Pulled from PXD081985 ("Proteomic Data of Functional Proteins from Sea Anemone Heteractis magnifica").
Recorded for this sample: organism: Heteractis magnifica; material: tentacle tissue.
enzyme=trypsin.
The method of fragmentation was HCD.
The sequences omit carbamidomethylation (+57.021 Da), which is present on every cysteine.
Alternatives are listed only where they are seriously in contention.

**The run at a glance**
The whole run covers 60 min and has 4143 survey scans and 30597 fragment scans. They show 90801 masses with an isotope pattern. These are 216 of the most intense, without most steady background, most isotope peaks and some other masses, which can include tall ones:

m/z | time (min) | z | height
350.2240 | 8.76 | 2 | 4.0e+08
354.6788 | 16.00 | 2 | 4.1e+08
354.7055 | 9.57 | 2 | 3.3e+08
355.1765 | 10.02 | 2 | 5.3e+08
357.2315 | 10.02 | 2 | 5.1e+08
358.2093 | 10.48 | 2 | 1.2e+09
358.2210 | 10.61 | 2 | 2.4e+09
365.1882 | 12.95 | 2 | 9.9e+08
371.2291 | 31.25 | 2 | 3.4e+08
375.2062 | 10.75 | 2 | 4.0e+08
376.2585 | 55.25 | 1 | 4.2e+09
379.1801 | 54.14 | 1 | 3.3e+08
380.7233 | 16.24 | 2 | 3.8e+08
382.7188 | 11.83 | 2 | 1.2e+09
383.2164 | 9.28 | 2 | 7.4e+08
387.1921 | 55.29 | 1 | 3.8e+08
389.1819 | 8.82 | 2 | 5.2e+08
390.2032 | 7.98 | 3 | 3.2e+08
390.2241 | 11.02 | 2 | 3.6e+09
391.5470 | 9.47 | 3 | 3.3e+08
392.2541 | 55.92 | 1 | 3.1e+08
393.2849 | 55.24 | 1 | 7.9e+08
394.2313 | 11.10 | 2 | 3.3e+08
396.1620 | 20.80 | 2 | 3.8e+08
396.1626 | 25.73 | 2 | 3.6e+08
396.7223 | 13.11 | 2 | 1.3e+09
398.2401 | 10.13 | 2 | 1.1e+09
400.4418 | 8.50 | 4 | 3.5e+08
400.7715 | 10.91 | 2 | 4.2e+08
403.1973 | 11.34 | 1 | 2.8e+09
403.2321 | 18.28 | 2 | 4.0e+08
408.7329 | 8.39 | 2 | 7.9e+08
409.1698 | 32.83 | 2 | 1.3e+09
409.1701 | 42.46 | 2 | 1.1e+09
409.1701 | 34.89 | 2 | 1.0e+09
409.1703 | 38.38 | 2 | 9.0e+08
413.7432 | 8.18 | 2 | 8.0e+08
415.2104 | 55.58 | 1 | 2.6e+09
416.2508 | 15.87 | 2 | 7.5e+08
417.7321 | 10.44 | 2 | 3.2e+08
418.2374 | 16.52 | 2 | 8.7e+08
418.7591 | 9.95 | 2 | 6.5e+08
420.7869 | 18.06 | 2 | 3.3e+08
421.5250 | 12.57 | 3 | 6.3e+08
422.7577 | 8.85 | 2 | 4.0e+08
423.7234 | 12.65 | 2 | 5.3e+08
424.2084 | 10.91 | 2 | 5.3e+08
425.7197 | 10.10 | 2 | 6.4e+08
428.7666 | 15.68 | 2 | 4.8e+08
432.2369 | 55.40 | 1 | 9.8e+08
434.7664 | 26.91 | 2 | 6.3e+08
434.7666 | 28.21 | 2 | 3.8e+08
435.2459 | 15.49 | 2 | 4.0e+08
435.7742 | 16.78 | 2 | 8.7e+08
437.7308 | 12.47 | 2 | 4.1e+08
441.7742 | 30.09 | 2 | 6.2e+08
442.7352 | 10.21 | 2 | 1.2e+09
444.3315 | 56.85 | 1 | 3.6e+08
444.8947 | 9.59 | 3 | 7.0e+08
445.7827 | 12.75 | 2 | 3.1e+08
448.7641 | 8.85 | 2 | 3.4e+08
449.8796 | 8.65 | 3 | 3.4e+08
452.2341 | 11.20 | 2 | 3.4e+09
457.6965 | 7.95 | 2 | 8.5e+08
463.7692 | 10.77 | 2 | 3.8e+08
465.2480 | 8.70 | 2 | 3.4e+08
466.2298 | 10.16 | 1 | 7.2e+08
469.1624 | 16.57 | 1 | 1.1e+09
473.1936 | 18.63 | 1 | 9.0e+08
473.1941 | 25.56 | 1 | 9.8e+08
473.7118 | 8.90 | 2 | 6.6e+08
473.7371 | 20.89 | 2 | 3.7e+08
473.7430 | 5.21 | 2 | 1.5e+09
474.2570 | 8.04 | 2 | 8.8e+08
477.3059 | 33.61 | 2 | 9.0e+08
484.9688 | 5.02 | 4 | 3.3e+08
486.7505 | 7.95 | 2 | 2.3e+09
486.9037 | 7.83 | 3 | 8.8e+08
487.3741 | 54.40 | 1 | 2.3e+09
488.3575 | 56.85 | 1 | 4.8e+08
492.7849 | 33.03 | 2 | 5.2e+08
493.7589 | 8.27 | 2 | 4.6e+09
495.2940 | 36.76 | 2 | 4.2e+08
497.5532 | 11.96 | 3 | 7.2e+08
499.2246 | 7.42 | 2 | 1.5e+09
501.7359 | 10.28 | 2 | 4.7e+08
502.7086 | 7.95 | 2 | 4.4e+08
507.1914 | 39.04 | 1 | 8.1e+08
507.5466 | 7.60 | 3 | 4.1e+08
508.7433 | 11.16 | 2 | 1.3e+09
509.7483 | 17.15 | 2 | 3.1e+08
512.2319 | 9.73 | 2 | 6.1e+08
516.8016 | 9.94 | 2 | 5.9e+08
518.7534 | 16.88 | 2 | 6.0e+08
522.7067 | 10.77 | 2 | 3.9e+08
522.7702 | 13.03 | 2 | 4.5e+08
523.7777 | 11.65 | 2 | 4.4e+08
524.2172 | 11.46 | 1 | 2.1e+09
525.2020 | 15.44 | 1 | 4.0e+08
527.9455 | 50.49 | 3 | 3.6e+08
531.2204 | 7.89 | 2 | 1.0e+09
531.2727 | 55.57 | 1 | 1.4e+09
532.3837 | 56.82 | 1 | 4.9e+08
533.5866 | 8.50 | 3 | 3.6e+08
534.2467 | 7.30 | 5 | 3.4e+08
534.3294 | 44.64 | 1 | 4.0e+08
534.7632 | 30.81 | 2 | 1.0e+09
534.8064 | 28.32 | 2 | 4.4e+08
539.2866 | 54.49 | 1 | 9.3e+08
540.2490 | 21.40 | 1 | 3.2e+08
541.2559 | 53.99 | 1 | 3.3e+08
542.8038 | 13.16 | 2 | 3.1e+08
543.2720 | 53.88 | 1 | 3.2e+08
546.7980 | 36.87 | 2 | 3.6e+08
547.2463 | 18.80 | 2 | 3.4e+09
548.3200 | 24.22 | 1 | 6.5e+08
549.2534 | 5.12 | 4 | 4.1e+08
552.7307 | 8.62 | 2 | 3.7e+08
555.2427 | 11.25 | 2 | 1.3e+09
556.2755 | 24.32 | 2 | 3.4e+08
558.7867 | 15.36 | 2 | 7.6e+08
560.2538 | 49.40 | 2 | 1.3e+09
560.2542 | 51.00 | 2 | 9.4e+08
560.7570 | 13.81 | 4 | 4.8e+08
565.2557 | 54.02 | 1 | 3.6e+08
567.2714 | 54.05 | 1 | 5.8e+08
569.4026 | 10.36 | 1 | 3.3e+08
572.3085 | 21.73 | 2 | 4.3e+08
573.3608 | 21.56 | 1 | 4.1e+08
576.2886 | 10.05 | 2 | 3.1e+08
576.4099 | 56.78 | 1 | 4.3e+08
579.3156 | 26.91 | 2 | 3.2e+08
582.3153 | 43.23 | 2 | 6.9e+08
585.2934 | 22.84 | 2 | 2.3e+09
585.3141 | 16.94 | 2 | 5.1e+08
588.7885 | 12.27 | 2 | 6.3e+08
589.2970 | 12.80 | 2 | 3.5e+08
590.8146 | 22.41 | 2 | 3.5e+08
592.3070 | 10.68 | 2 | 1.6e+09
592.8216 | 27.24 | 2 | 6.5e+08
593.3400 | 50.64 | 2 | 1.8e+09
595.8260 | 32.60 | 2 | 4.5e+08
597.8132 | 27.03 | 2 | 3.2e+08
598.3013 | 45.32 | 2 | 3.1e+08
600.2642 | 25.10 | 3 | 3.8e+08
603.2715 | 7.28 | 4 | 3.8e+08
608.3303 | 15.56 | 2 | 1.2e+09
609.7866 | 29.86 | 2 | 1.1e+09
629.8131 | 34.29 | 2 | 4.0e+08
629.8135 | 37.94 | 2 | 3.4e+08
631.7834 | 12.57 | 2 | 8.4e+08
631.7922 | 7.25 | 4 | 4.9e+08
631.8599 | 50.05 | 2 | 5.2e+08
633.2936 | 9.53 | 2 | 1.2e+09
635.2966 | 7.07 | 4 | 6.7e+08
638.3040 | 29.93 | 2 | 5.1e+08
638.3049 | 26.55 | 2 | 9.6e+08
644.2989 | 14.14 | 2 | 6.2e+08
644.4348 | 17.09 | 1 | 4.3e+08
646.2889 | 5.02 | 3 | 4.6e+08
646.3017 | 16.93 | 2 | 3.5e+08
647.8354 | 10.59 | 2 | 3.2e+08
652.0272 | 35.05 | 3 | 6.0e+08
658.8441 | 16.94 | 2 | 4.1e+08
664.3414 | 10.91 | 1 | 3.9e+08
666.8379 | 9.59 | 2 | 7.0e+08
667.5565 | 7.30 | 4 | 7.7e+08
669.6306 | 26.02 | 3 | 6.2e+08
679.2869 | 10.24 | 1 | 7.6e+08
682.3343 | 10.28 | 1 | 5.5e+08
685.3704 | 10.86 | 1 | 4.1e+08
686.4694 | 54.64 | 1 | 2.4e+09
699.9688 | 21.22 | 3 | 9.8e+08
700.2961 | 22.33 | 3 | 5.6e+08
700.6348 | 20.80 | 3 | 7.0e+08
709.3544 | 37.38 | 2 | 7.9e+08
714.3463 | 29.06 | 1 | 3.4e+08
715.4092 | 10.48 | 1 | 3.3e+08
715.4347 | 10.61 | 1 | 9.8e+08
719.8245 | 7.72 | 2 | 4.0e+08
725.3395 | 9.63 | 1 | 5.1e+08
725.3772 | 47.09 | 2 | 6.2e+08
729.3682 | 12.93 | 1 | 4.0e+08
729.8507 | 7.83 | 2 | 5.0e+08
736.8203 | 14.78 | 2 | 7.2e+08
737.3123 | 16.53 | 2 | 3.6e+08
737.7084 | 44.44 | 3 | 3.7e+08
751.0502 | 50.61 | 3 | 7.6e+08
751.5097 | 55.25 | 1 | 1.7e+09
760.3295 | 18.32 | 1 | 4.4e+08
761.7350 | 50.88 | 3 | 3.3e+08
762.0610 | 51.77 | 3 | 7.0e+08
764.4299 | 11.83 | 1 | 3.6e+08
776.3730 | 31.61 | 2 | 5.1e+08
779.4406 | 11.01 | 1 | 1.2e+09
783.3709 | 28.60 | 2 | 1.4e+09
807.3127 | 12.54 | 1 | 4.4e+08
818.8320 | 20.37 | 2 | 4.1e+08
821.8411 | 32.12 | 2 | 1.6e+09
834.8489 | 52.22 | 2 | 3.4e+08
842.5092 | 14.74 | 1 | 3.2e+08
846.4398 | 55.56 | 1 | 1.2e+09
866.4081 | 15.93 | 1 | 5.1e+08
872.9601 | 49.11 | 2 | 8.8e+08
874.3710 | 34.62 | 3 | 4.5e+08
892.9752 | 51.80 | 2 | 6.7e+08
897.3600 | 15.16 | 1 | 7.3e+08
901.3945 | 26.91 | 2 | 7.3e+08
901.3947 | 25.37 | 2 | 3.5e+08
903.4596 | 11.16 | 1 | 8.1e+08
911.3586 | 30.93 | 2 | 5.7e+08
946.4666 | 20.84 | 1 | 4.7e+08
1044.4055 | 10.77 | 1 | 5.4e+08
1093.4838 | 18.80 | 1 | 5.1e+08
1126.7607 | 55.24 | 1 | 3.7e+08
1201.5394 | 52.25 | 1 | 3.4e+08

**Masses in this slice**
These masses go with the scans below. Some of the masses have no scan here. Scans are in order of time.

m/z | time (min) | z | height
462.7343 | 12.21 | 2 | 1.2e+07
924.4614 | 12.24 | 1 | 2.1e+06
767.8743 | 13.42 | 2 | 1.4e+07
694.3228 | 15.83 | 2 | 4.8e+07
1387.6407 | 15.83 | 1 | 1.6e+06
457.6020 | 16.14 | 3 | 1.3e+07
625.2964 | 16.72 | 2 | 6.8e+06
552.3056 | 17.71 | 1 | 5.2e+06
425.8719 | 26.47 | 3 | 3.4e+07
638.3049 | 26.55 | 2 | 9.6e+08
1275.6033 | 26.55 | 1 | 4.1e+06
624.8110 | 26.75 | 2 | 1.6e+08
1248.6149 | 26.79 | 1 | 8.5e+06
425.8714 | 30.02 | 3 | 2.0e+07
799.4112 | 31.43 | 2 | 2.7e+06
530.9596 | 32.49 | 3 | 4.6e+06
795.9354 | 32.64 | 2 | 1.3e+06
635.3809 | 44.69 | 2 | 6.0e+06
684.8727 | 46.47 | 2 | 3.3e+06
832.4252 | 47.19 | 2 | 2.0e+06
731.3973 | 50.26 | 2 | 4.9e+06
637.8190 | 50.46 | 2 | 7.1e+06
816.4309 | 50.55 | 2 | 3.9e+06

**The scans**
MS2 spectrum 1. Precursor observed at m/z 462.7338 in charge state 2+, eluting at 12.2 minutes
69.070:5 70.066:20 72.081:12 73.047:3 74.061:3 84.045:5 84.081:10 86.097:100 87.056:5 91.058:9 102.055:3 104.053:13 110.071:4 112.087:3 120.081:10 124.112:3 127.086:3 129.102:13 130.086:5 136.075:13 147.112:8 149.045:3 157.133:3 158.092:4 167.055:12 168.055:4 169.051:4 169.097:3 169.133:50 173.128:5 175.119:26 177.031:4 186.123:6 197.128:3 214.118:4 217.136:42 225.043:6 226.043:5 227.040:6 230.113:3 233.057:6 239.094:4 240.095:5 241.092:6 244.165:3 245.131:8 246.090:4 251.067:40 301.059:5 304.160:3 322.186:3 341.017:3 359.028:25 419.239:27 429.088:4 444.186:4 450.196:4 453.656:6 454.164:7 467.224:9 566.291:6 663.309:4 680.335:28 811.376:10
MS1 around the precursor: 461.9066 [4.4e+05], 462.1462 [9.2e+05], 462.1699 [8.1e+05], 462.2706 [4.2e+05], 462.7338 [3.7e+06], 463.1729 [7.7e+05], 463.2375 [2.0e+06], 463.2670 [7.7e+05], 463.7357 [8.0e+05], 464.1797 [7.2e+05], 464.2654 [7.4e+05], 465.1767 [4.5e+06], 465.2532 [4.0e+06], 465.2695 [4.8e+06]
Proposed sequence: IMNVYER, 0.99
Peaks accounted for:
- 175.119: y1
- 304.160: y2
- 467.224: y3
- 566.291: y4
- 680.335: y5
- 811.376: y6
- 245.131: b2
- 158.092: y1-NH3
- 450.196: y3-NH3
- 663.309: y5-NH3
- 217.136: a2
- 186.123: int NV-CO
- 214.118: int NV
- 246.090: int MN
- 72.081: immonium V
- 84.045: immonium E-H2O
- 86.097: immonium L/I
- 87.056: immonium N
- 102.055: immonium E
- 104.053: immonium M
- 112.087: immonium R-NH3
- 136.075: immonium Y

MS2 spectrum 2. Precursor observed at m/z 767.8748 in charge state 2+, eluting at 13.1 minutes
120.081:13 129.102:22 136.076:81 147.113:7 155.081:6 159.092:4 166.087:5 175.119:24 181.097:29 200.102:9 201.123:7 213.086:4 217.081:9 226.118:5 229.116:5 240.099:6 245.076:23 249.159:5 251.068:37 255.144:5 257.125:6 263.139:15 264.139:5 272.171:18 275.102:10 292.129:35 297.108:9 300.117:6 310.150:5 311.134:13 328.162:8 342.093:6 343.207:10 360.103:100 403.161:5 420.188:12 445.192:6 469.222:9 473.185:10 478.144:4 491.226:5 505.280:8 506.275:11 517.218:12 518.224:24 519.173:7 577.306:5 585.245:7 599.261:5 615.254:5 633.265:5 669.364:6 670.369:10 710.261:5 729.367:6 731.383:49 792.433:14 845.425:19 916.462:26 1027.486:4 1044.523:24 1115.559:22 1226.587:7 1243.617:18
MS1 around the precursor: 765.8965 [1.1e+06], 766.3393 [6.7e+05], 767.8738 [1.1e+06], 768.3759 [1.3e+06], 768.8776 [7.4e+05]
Proposed sequence: YQQAQANPGAYAPR, 0.99
Peaks accounted for:
- 175.119: y1
- 272.171: y2
- 343.207: y3
- 506.275: y4
- 577.306: y5
- 731.383: y7
- 845.425: y8
- 916.462: y9
- 1044.523: y10
- 1115.559: y11
- 1243.617: y12
- 292.129: b2
- 420.188: b3
- 491.226: b4
- 255.144: y2-NH3
- 1027.486: y10-NH3
- 1226.587: y12-NH3
- 275.102: b2-NH3
- 403.161: b3-NH3
- 155.081: int PG
- 200.102: int QA
- 226.118: int PGA
- 257.125: int QQ
- 328.162: int QQA
- 136.076: immonium Y

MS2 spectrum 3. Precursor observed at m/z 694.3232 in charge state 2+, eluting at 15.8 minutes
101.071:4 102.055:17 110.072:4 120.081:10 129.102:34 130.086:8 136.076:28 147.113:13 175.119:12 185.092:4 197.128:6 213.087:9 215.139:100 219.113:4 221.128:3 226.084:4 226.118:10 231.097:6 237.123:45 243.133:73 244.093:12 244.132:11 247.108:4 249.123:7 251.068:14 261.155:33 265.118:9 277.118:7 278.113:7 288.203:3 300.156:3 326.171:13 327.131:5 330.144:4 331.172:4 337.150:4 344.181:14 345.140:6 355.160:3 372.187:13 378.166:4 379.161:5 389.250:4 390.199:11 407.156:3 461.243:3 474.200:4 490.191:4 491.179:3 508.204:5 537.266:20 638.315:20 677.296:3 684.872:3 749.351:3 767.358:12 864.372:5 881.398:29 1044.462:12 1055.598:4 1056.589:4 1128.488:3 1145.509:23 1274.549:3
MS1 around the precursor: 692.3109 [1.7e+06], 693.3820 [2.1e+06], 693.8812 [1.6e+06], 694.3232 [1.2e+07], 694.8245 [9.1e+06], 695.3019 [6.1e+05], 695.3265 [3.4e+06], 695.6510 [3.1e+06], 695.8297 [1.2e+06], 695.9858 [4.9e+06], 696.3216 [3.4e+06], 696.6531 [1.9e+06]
Proposed sequence: LETYNETFENK, 0.99
Peaks accounted for:
- 147.113: y1
- 261.155: y2
- 390.199: y3
- 537.266: y4
- 638.315: y5
- 767.358: y6
- 881.398: y7
- 1044.462: y8
- 1145.509: y9
- 1274.549: y10
- 243.133: b2
- 344.181: b3
- 129.102: y1-H2O
- 130.086: y1-NH3
- 244.132: y2-NH3
- 372.187: y3-H2O
- 749.351: y6-H2O
- 864.372: y7-NH3
- 1128.488: y9-NH3
- 326.171: b3-H2O
- 215.139: a2
- 213.087: int ET-H2O
- 221.128: int TF-CO
- 226.084: int NE-H2O
- 231.097: int ET
- 237.123: int TY-CO
- 244.093: int NE
- 247.108: int TY-H2O
- 249.123: int TF
- 265.118: int TY
- 277.118: int FE
- 278.113: int YN
- 327.131: int NET-H2O
- 345.140: int NET
- 378.166: int ETF
- 379.161: int TYN
- 407.156: int YNE
- 508.204: int ETYN
- 102.055: immonium E
- 120.081: immonium F
- 136.076: immonium Y

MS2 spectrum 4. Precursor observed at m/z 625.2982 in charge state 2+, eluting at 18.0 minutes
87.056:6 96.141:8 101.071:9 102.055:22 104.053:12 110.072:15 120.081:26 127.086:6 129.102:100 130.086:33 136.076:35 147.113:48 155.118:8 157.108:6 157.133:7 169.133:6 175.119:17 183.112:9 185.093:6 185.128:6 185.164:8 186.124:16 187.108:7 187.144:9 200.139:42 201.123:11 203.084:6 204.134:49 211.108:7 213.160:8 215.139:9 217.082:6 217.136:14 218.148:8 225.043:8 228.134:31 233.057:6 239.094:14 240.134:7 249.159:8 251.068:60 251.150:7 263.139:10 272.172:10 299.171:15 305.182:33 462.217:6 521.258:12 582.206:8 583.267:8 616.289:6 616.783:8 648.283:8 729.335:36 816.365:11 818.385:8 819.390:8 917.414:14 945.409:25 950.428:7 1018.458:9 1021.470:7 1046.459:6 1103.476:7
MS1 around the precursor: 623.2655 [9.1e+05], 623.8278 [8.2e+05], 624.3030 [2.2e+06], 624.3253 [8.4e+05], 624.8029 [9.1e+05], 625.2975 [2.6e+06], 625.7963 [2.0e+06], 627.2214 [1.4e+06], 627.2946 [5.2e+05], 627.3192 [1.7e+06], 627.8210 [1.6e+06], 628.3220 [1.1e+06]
Proposed sequence: RFYFDSETGK, 0.85
Peaks accounted for:
- 147.113: y1
- 204.134: y2
- 305.182: y3
- 521.258: y5
- 729.335: b5
- 816.365: b6
- 945.409: b7
- 1046.459: b8
- 1103.476: b9
- 129.102: y1-H2O
- 130.086: y1-NH3
- 186.124: y2-H2O
- 187.108: y2-NH3
- 917.414: a7
- 1018.458: a8
- 616.289: parent-H2O^2
- 616.783: parent-NH3^2
- 102.055: immonium E
- 120.081: immonium F
- 136.076: immonium Y

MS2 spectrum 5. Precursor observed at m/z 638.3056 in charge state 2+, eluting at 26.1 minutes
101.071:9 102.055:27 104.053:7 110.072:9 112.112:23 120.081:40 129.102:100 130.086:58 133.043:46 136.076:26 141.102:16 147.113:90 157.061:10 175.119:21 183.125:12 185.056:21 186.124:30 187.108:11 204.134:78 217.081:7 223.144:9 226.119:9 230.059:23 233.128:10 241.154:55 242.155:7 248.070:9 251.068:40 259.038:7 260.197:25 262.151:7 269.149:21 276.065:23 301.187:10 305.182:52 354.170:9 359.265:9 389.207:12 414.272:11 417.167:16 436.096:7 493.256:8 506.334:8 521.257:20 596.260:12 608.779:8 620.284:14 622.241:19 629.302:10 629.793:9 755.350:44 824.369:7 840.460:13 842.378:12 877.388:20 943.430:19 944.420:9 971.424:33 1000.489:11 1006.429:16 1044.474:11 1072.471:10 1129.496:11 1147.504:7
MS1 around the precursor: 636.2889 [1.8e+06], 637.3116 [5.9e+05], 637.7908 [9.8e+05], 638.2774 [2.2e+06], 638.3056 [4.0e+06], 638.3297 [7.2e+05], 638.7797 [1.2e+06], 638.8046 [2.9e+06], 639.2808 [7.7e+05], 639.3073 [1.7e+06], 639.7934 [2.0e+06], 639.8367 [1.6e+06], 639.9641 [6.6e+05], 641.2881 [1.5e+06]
Against scan 4, the neutral mass is about 26.01 Da heavier. Recurring here: that scan's y1, y2, y3 and y5. Moved by the same mass: that scan's b5 to 755.350, b6 to 842.378, b7 to 971.424, b8 to 1072.471, b9 to 1129.496.
Proposed sequence: (+26.02)-RFYFDSETGK, 0.80
Peaks accounted for:
- 147.113: y1
- 204.134: y2
- 305.182: y3
- 521.257: y5
- 183.125: b1
- 493.256: b3
- 755.350: b5
- 842.378: b6
- 971.424: b7
- 1072.471: b8
- 1129.496: b9
- 129.102: y1-H2O
- 130.086: y1-NH3
- 186.124: y2-H2O
- 187.108: y2-NH3
- 824.369: b6-H2O
- 943.430: a7
- 1044.474: a8
- 629.302: parent-H2O^2
- 629.793: parent-NH3^2
- 102.055: immonium E
- 120.081: immonium F
- 136.076: immonium Y

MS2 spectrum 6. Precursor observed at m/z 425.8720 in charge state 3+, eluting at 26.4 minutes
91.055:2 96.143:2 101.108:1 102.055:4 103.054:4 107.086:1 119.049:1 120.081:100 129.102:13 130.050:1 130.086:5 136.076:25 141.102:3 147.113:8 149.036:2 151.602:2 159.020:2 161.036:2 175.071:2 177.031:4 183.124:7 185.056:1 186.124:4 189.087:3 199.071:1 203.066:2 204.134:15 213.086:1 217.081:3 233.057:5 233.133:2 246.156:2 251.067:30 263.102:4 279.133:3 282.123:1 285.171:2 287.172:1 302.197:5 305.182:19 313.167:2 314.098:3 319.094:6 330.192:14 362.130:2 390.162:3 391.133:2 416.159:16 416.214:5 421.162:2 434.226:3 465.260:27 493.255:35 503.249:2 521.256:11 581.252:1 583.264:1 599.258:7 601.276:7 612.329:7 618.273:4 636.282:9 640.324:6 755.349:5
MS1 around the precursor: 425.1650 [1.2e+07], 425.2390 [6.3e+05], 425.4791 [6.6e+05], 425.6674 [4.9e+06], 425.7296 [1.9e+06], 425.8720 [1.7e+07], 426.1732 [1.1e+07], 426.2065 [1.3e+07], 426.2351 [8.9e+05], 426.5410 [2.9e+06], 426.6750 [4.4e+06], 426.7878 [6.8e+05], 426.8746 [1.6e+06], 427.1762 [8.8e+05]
Against scan 4, the neutral mass is about 26.01 Da heavier. The peaks in common include scan 4's y1, y2, y3 and y5. Shifted by that mass: that scan's b5 to 755.349.
Proposed sequence: (+26.02)-RFYFDSETGK, 0.90
Peaks accounted for:
- 147.113: y1
- 204.134: y2
- 305.182: y3
- 434.226: y4
- 521.256: y5
- 636.282: y6
- 183.124: b1
- 330.192: b2
- 493.255: b3
- 640.324: b4
- 755.349: b5
- 129.102: y1-H2O
- 130.086: y1-NH3
- 186.124: y2-H2O
- 287.172: y3-H2O
- 416.214: y4-H2O
- 503.249: y5-H2O
- 618.273: y6-H2O
- 313.167: b2-NH3
- 302.197: a2
- 465.260: a3
- 612.329: a4
- 175.071: int DS-CO
- 185.056: int DS-H2O
- 189.087: int SE-CO
- 199.071: int SE-H2O
- 203.066: int DS
- 217.081: int SE
- 263.102: int FD
- 101.108: immonium K
- 102.055: immonium E
- 120.081: immonium F
- 136.076: immonium Y

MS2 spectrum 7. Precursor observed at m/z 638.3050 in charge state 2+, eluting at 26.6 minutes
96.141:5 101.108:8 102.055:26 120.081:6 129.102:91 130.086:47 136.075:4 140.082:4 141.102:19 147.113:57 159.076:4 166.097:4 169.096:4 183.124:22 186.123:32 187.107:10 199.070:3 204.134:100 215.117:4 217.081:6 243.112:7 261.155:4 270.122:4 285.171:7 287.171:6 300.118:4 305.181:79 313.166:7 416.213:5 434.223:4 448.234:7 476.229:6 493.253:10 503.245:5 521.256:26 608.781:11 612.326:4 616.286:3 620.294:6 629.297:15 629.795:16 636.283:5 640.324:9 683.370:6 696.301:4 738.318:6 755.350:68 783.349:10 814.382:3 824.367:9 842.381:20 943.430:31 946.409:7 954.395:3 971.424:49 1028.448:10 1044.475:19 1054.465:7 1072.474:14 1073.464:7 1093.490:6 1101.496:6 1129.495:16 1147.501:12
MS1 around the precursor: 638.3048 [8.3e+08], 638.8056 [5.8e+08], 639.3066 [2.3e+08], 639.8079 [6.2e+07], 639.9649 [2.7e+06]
The same neutral mass as scan 6, at another charge and at about the same time. The peaks in common include that scan's b4, b5, y1, y2, y3, y4, y5 and y6.
Proposed sequence: (+26.02)-RFYFDSETGK, 0.90
Peaks accounted for:
- 147.113: y1
- 204.134: y2
- 305.181: y3
- 434.223: y4
- 521.256: y5
- 636.283: y6
- 783.349: y7
- 946.409: y8
- 1093.490: y9
- 183.124: b1
- 493.253: b3
- 640.324: b4
- 755.350: b5
- 842.381: b6
- 971.424: b7
- 1072.474: b8
- 1129.495: b9
- 129.102: y1-H2O
- 130.086: y1-NH3
- 186.123: y2-H2O
- 187.107: y2-NH3
- 287.171: y3-H2O
- 416.213: y4-H2O
- 503.245: y5-H2O
- 313.166: b2-NH3
- 476.229: b3-NH3
- 738.318: b5-NH3
- 824.367: b6-H2O
- 954.395: b7-NH3
- 1054.465: b8-H2O
- 612.326: a4
- 814.382: a6
- 943.430: a7
- 1044.475: a8
- 1101.496: a9
- 629.297: parent-H2O^2
- 629.795: parent-NH3^2
- 159.076: int TG
- 199.070: int SE-H2O
- 217.081: int SE
- 101.108: immonium K
- 102.055: immonium E
- 120.081: immonium F
- 136.075: immonium Y

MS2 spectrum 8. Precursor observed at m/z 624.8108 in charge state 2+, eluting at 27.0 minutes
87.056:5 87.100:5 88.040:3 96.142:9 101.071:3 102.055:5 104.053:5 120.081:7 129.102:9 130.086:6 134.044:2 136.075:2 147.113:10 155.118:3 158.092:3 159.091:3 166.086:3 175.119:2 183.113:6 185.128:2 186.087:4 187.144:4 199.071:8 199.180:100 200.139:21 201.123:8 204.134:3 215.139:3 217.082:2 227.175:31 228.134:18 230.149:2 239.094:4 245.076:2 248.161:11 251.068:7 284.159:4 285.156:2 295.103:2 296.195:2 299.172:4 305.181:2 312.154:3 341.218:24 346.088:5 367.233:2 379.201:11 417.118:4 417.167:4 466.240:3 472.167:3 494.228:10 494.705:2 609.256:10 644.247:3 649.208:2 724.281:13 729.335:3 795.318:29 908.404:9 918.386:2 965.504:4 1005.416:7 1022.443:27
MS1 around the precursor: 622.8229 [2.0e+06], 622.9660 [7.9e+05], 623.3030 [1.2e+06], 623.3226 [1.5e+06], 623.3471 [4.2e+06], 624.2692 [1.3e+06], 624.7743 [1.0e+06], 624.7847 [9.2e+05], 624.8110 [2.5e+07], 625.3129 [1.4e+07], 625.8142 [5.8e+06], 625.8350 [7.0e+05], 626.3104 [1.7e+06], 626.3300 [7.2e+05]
Proposed sequence: LINLADDDMTK, 0.99
Peaks accounted for:
- 147.113: y1
- 248.161: y2
- 379.201: y3
- 494.228: y4
- 609.256: y5
- 724.281: y6
- 795.318: y7
- 908.404: y8
- 1022.443: y9
- 227.175: b2
- 341.218: b3
- 129.102: y1-H2O
- 130.086: y1-NH3
- 230.149: y2-H2O
- 1005.416: y9-NH3
- 199.180: a2
- 185.128: int LA
- 200.139: int IN-CO
- 228.134: int IN
- 299.172: int NLA
- 346.088: int DDD
- 87.056: immonium N
- 88.040: immonium D
- 104.053: immonium M

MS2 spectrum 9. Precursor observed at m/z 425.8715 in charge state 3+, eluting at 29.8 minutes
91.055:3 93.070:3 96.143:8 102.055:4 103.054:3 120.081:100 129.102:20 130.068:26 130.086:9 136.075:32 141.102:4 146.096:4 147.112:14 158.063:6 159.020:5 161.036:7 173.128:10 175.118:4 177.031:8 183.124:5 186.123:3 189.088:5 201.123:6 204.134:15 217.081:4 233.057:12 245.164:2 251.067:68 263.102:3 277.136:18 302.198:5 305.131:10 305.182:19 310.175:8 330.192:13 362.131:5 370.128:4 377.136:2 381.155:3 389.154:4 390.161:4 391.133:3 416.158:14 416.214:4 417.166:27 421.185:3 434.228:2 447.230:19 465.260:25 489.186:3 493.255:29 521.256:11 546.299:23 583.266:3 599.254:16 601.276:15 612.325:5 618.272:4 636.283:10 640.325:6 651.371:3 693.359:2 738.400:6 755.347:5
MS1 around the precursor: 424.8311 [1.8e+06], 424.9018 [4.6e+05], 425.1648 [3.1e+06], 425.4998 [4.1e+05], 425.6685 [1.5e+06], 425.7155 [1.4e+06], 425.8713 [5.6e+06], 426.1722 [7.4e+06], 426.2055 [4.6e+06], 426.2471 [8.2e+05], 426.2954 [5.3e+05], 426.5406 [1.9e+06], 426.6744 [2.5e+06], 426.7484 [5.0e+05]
Same precursor as scan 6, but 3 min later. Recurring here: that scan's b4, b5, y1, y2, y3, y4, y5 and y6.
Proposed sequence: (+26.02)-RFYFDSETGK, 0.85
Peaks accounted for:
- 147.112: y1
- 204.134: y2
- 305.182: y3
- 434.228: y4
- 521.256: y5
- 636.283: y6
- 183.124: b1
- 330.192: b2
- 493.255: b3
- 640.325: b4
- 755.347: b5
- 129.102: y1-H2O
- 130.086: y1-NH3
- 186.123: y2-H2O
- 416.214: y4-H2O
- 618.272: y6-H2O
- 302.198: a2
- 465.260: a3
- 612.325: a4
- 189.088: int SE-CO
- 217.081: int SE
- 263.102: int FD
- 102.055: immonium E
- 120.081: immonium F
- 136.075: immonium Y

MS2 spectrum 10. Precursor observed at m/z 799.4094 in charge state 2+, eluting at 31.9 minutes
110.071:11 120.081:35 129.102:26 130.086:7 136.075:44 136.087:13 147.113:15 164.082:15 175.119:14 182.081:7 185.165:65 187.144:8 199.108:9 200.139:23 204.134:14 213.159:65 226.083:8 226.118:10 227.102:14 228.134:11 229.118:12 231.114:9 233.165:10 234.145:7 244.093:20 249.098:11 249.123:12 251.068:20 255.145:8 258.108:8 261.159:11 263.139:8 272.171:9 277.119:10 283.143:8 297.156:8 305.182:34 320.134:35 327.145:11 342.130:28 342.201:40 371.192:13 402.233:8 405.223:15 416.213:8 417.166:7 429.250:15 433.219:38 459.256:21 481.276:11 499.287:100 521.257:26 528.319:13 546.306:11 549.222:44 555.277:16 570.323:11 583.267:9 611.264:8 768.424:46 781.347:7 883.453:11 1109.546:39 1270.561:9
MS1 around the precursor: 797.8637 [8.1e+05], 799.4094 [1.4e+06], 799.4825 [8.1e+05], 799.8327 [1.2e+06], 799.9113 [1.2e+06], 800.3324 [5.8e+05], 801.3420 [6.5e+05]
Proposed sequence: LVEFPEDPTAPPSAK, 0.99
Peaks accounted for:
- 147.113: y1
- 305.182: y3
- 402.233: y4
- 499.287: y5
- 570.323: y6
- 768.424: y8
- 883.453: y9
- 1109.546: y11
- 555.277: y11^2
- 213.159: b2
- 342.201: b3
- 129.102: y1-H2O
- 130.086: y1-NH3
- 200.139: y2-H2O
- 481.276: y5-H2O
- 433.219: y9-H2O^2
- 185.165: a2
- 199.108: int PT
- 227.102: int PE
- 229.118: int VE
- 249.123: int EF-CO
- 277.119: int EF
- 342.130: int PED
- 611.264: int PEDPTA
- 120.081: immonium F

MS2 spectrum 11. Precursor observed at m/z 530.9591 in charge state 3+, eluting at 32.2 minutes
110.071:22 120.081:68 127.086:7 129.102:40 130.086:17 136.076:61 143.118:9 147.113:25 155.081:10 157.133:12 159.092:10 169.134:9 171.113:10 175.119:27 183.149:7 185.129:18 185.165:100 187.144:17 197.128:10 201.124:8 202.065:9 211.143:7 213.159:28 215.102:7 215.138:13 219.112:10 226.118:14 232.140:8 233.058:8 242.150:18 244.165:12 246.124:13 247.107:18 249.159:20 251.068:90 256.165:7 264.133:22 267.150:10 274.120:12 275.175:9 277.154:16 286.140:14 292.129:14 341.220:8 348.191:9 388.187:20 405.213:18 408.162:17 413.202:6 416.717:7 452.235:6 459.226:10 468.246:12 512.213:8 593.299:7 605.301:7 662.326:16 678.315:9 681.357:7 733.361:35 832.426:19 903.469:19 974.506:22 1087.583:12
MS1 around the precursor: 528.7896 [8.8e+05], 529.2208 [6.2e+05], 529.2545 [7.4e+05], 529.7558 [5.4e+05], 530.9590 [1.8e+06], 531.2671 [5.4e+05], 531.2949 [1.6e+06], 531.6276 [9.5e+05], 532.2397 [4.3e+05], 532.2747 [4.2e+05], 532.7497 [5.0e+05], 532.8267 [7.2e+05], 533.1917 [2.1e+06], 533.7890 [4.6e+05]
Proposed sequence: VIQYLAAVAGHSYAK, 0.99
Peaks accounted for:
- 147.113: y1
- 468.246: y4
- 605.301: y5
- 662.326: y6
- 733.361: y7
- 832.426: y8
- 416.717: y8^2
- 903.469: y9
- 452.235: y9^2
- 974.506: y10
- 1087.583: y11
- 213.159: b2
- 341.220: b3
- 129.102: y1-H2O
- 130.086: y1-NH3
- 201.124: y2-NH3
- 681.357: y13-NH3^2
- 185.165: a2
- 242.150: int AAV
- 256.165: int LAA
- 348.191: int YLA
- 405.213: int IQY
- 110.071: immonium H
- 136.076: immonium Y

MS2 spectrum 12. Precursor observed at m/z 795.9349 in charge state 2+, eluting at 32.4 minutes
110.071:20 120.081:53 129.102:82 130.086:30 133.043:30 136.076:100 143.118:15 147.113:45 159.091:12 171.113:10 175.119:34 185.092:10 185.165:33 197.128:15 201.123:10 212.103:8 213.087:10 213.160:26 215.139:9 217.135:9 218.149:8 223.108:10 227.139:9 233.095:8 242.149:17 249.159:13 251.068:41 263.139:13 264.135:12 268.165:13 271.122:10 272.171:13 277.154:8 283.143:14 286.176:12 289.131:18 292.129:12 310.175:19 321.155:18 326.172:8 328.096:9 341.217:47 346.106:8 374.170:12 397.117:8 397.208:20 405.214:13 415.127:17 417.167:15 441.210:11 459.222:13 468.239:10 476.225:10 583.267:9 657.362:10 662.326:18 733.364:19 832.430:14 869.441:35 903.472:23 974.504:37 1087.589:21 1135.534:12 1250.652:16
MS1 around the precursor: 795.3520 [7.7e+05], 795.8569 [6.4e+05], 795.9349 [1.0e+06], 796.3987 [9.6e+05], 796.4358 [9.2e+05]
Same neutral mass as scan 11, at another charge and at about the same time. Recurring here: scan 11's b3, y1, y6, y7, y8, y9, y10 and y11.
Proposed sequence: VIQYLAAVAGHSYAK, 0.99
Peaks accounted for:
- 147.113: y1
- 218.149: y2
- 662.326: y6
- 733.364: y7
- 832.430: y8
- 903.472: y9
- 974.504: y10
- 1087.589: y11
- 1250.652: y12
- 213.160: b2
- 341.217: b3
- 129.102: y1-H2O
- 130.086: y1-NH3
- 201.123: y2-NH3
- 185.165: a2
- 242.149: int AAV
- 405.214: int IQY
- 110.071: immonium H
- 136.076: immonium Y

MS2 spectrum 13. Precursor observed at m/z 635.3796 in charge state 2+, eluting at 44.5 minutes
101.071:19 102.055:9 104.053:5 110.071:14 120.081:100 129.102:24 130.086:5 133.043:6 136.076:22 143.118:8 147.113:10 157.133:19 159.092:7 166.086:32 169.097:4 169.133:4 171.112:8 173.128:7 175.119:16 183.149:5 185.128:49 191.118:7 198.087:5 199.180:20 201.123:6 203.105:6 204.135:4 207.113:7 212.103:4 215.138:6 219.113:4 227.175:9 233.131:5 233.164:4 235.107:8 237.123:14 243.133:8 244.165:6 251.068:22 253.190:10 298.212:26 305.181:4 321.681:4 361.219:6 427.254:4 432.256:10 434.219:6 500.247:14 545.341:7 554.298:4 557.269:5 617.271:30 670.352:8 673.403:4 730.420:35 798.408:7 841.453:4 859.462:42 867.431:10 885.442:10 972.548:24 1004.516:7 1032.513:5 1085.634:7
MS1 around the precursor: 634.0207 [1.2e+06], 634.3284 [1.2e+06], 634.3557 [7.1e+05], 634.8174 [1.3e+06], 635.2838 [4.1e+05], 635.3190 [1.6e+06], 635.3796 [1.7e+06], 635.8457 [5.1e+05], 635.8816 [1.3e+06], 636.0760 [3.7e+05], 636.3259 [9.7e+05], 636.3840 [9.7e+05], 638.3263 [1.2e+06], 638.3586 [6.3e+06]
Proposed sequence: LALLEGQLASVR, 0.99
Peaks accounted for:
- 175.119: y1
- 361.219: y3
- 432.256: y4
- 545.341: y5
- 673.403: y6
- 730.420: y7
- 859.462: y8
- 972.548: y9
- 1085.634: y10
- 185.128: b2
- 298.212: b3
- 841.453: y8-H2O
- 157.133: a2
- 427.254: int ALLE
- 101.071: immonium Q
- 102.055: immonium E

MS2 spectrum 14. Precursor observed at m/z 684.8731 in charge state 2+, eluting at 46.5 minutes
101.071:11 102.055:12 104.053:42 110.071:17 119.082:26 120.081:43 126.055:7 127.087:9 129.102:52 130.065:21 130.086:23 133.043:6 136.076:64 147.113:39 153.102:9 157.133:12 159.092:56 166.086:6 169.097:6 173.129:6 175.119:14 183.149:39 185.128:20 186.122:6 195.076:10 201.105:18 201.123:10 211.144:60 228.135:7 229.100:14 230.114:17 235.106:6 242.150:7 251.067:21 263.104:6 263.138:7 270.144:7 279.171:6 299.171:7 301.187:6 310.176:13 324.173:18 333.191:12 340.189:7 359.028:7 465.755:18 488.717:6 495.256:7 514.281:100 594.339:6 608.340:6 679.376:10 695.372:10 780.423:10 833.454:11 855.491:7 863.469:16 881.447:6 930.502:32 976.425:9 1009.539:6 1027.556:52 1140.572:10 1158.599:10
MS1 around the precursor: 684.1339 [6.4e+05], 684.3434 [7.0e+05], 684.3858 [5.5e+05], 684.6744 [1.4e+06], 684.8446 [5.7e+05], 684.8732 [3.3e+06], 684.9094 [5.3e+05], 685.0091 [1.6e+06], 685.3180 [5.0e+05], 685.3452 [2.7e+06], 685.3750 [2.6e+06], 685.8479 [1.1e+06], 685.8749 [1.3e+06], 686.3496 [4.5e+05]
Proposed sequence: LPMPPGTAGTLWK, 0.99
Peaks accounted for:
- 147.113: y1
- 333.191: y2
- 833.454: y8
- 930.502: y9
- 465.755: y9^2
- 1027.556: y10
- 514.281: y10^2
- 1158.599: y11
- 211.144: b2
- 129.102: y1-H2O
- 130.086: y1-NH3
- 1009.539: y10-H2O
- 324.173: b3-H2O
- 183.149: a2
- 201.105: int PM-CO
- 229.100: int PM
- 230.114: int GTA
- 104.053: immonium M
- 159.092: immonium W

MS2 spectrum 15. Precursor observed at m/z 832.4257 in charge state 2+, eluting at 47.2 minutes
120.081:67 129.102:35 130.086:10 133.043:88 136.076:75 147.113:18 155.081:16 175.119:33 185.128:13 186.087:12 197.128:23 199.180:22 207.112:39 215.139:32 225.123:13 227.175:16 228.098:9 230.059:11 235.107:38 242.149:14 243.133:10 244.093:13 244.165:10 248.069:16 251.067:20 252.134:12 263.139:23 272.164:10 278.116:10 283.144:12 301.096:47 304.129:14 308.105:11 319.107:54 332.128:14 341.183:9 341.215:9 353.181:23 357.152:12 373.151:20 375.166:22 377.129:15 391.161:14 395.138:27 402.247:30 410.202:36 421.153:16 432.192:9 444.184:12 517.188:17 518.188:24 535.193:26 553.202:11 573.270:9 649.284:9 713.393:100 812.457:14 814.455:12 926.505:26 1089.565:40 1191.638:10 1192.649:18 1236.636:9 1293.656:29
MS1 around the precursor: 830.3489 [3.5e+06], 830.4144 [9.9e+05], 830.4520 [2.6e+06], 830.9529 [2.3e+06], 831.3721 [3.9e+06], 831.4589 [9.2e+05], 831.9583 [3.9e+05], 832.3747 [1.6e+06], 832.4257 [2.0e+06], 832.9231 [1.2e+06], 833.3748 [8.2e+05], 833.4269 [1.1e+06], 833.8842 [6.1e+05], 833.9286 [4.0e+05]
Proposed sequence: EIQGFYNVPVDNLR, 0.99
Peaks accounted for:
- 175.119: y1
- 402.247: y3
- 713.393: y6
- 812.457: y7
- 926.505: y8
- 1089.565: y9
- 1236.636: y10
- 1293.656: y11
- 243.133: b2
- 225.123: b2-H2O
- 353.181: b3-H2O
- 410.202: b4-H2O
- 215.139: a2
- 120.081: immonium F
- 136.076: immonium Y

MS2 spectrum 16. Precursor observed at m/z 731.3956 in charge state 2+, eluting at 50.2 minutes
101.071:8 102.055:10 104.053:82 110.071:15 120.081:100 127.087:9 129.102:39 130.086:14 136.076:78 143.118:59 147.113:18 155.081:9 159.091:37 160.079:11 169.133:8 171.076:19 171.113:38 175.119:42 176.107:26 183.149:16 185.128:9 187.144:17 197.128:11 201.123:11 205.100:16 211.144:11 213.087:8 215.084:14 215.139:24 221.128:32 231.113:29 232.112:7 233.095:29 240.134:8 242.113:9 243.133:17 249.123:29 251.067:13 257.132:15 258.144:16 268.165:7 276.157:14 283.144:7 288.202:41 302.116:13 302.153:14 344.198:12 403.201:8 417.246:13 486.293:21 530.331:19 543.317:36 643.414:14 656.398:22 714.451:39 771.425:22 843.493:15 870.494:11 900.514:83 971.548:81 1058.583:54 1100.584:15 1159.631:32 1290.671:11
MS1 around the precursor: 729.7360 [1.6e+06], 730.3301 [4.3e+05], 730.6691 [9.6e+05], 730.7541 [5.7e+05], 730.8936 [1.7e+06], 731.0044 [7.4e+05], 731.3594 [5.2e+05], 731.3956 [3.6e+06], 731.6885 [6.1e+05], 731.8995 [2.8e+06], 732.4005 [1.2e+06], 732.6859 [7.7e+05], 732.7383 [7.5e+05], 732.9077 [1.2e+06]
Proposed sequence: FTIETVDIGPIEK, 0.99
Peaks accounted for:
- 147.113: y1
- 276.157: y2
- 486.293: y4
- 543.317: y5
- 656.398: y6
- 771.425: y7
- 870.494: y8
- 971.548: y9
- 1100.584: y10
- 249.123: b2
- 129.102: y1-H2O
- 130.086: y1-NH3
- 258.144: y2-H2O
- 231.113: b2-H2O
- 344.198: b3-H2O
- 221.128: a2
- 268.165: int IGP
- 102.055: immonium E
- 120.081: immonium F

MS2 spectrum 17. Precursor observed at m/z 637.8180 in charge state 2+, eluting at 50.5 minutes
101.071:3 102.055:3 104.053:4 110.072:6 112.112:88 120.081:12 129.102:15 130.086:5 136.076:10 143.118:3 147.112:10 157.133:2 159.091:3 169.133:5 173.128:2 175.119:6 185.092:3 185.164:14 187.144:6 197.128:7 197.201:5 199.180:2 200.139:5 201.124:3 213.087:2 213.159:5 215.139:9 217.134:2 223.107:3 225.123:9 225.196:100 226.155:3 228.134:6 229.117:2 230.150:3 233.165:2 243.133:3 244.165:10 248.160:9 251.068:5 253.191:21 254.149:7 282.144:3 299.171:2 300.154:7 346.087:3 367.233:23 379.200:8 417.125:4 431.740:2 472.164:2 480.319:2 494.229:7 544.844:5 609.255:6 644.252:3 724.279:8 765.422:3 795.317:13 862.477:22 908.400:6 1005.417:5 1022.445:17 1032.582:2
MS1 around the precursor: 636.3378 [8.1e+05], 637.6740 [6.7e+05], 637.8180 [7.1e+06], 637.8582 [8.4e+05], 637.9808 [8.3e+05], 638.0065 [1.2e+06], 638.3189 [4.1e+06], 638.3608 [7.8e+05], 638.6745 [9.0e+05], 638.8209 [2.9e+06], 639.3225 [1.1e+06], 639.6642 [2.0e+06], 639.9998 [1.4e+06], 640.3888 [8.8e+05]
Relative to scan 8, the neutral mass is about 26.01 Da heavier. Shared peaks include that scan's y2, y3, y4, y5, y6, y7, y8 and y9. Shifted by that mass: that scan's b2 to 253.191, b3 to 367.233.
Proposed sequence: (+26.02)-LINLADDDMTK, 0.85
Peaks accounted for:
- 147.112: y1
- 248.160: y2
- 379.200: y3
- 494.229: y4
- 609.255: y5
- 724.279: y6
- 795.317: y7
- 908.400: y8
- 1022.445: y9
- 253.191: b2
- 367.233: b3
- 480.319: b4
- 129.102: y1-H2O
- 130.086: y1-NH3
- 230.150: y2-H2O
- 1005.417: y9-NH3
- 112.112: a1
- 225.196: a2
- 200.139: int IN-CO
- 228.134: int IN
- 299.171: int NLA
- 300.154: int LAD
- 346.087: int DDD
- 417.125: int ADDD
- 104.053: immonium M

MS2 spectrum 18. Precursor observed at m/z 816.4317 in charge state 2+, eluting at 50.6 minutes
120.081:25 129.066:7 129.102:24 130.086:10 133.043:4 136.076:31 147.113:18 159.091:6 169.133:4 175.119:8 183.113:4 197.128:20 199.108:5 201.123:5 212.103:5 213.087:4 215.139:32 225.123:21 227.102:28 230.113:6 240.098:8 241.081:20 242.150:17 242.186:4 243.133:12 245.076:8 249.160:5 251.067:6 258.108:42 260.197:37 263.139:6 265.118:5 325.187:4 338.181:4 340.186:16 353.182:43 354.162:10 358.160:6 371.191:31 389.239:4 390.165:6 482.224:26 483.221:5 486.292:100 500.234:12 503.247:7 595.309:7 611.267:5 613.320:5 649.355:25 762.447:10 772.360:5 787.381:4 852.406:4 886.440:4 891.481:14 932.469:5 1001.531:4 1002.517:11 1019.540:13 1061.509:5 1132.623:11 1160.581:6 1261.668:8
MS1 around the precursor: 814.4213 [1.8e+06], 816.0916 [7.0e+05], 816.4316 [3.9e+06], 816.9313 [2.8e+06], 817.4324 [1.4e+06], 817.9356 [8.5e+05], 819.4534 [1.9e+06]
Proposed sequence: ELQELQELYPEIK, 0.99
Peaks accounted for:
- 147.113: y1
- 260.197: y2
- 389.239: y3
- 486.292: y4
- 649.355: y5
- 891.481: y7
- 1019.540: y8
- 1132.623: y9
- 1261.668: y10
- 243.133: b2
- 371.191: b3
- 500.234: b4
- 613.320: b5
- 129.102: y1-H2O
- 130.086: y1-NH3
- 242.186: y2-H2O
- 1001.531: y8-H2O
- 1002.517: y8-NH3
- 225.123: b2-H2O
- 353.182: b3-H2O
- 354.162: b3-NH3
- 482.224: b4-H2O
- 595.309: b5-H2O
- 852.406: b7-H2O
- 215.139: a2
- 199.108: int PE-CO
- 227.102: int PE
- 230.113: int QE-CO
- 240.098: int QE-H2O
- 242.150: int LQ
- 258.108: int QE
- 340.186: int PEI
- 390.165: int YPE
- 503.247: int ELYP
- 136.076: immonium Y

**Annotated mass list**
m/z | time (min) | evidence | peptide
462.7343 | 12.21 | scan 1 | IMNVYER
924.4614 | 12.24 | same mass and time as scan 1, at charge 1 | IMNVYER
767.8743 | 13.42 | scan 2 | YQQAQANPGAYAPR
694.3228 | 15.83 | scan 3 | LETYNETFENK
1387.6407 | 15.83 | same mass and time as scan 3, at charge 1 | LETYNETFENK
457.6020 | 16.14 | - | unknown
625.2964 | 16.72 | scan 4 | RFYFDSETGK
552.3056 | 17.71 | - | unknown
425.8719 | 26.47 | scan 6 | (+26.02)-RFYFDSETGK
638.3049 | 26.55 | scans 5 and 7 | (+26.02)-RFYFDSETGK
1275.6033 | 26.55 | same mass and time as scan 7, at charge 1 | (+26.02)-RFYFDSETGK
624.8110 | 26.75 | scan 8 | LINLADDDMTK
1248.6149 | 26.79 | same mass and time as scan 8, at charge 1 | LINLADDDMTK
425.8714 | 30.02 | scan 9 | (+26.02)-RFYFDSETGK
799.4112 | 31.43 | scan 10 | LVEFPEDPTAPPSAK
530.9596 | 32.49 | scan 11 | VIQYLAAVAGHSYAK
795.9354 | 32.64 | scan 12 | VIQYLAAVAGHSYAK
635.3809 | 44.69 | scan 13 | LALLEGQLASVR
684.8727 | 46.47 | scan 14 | LPMPPGTAGTLWK
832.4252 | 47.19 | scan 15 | EIQGFYNVPVDNLR
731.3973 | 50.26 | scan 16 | FTIETVDIGPIEK
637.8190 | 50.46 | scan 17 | (+26.02)-LINLADDDMTK
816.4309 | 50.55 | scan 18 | ELQELQELYPEIK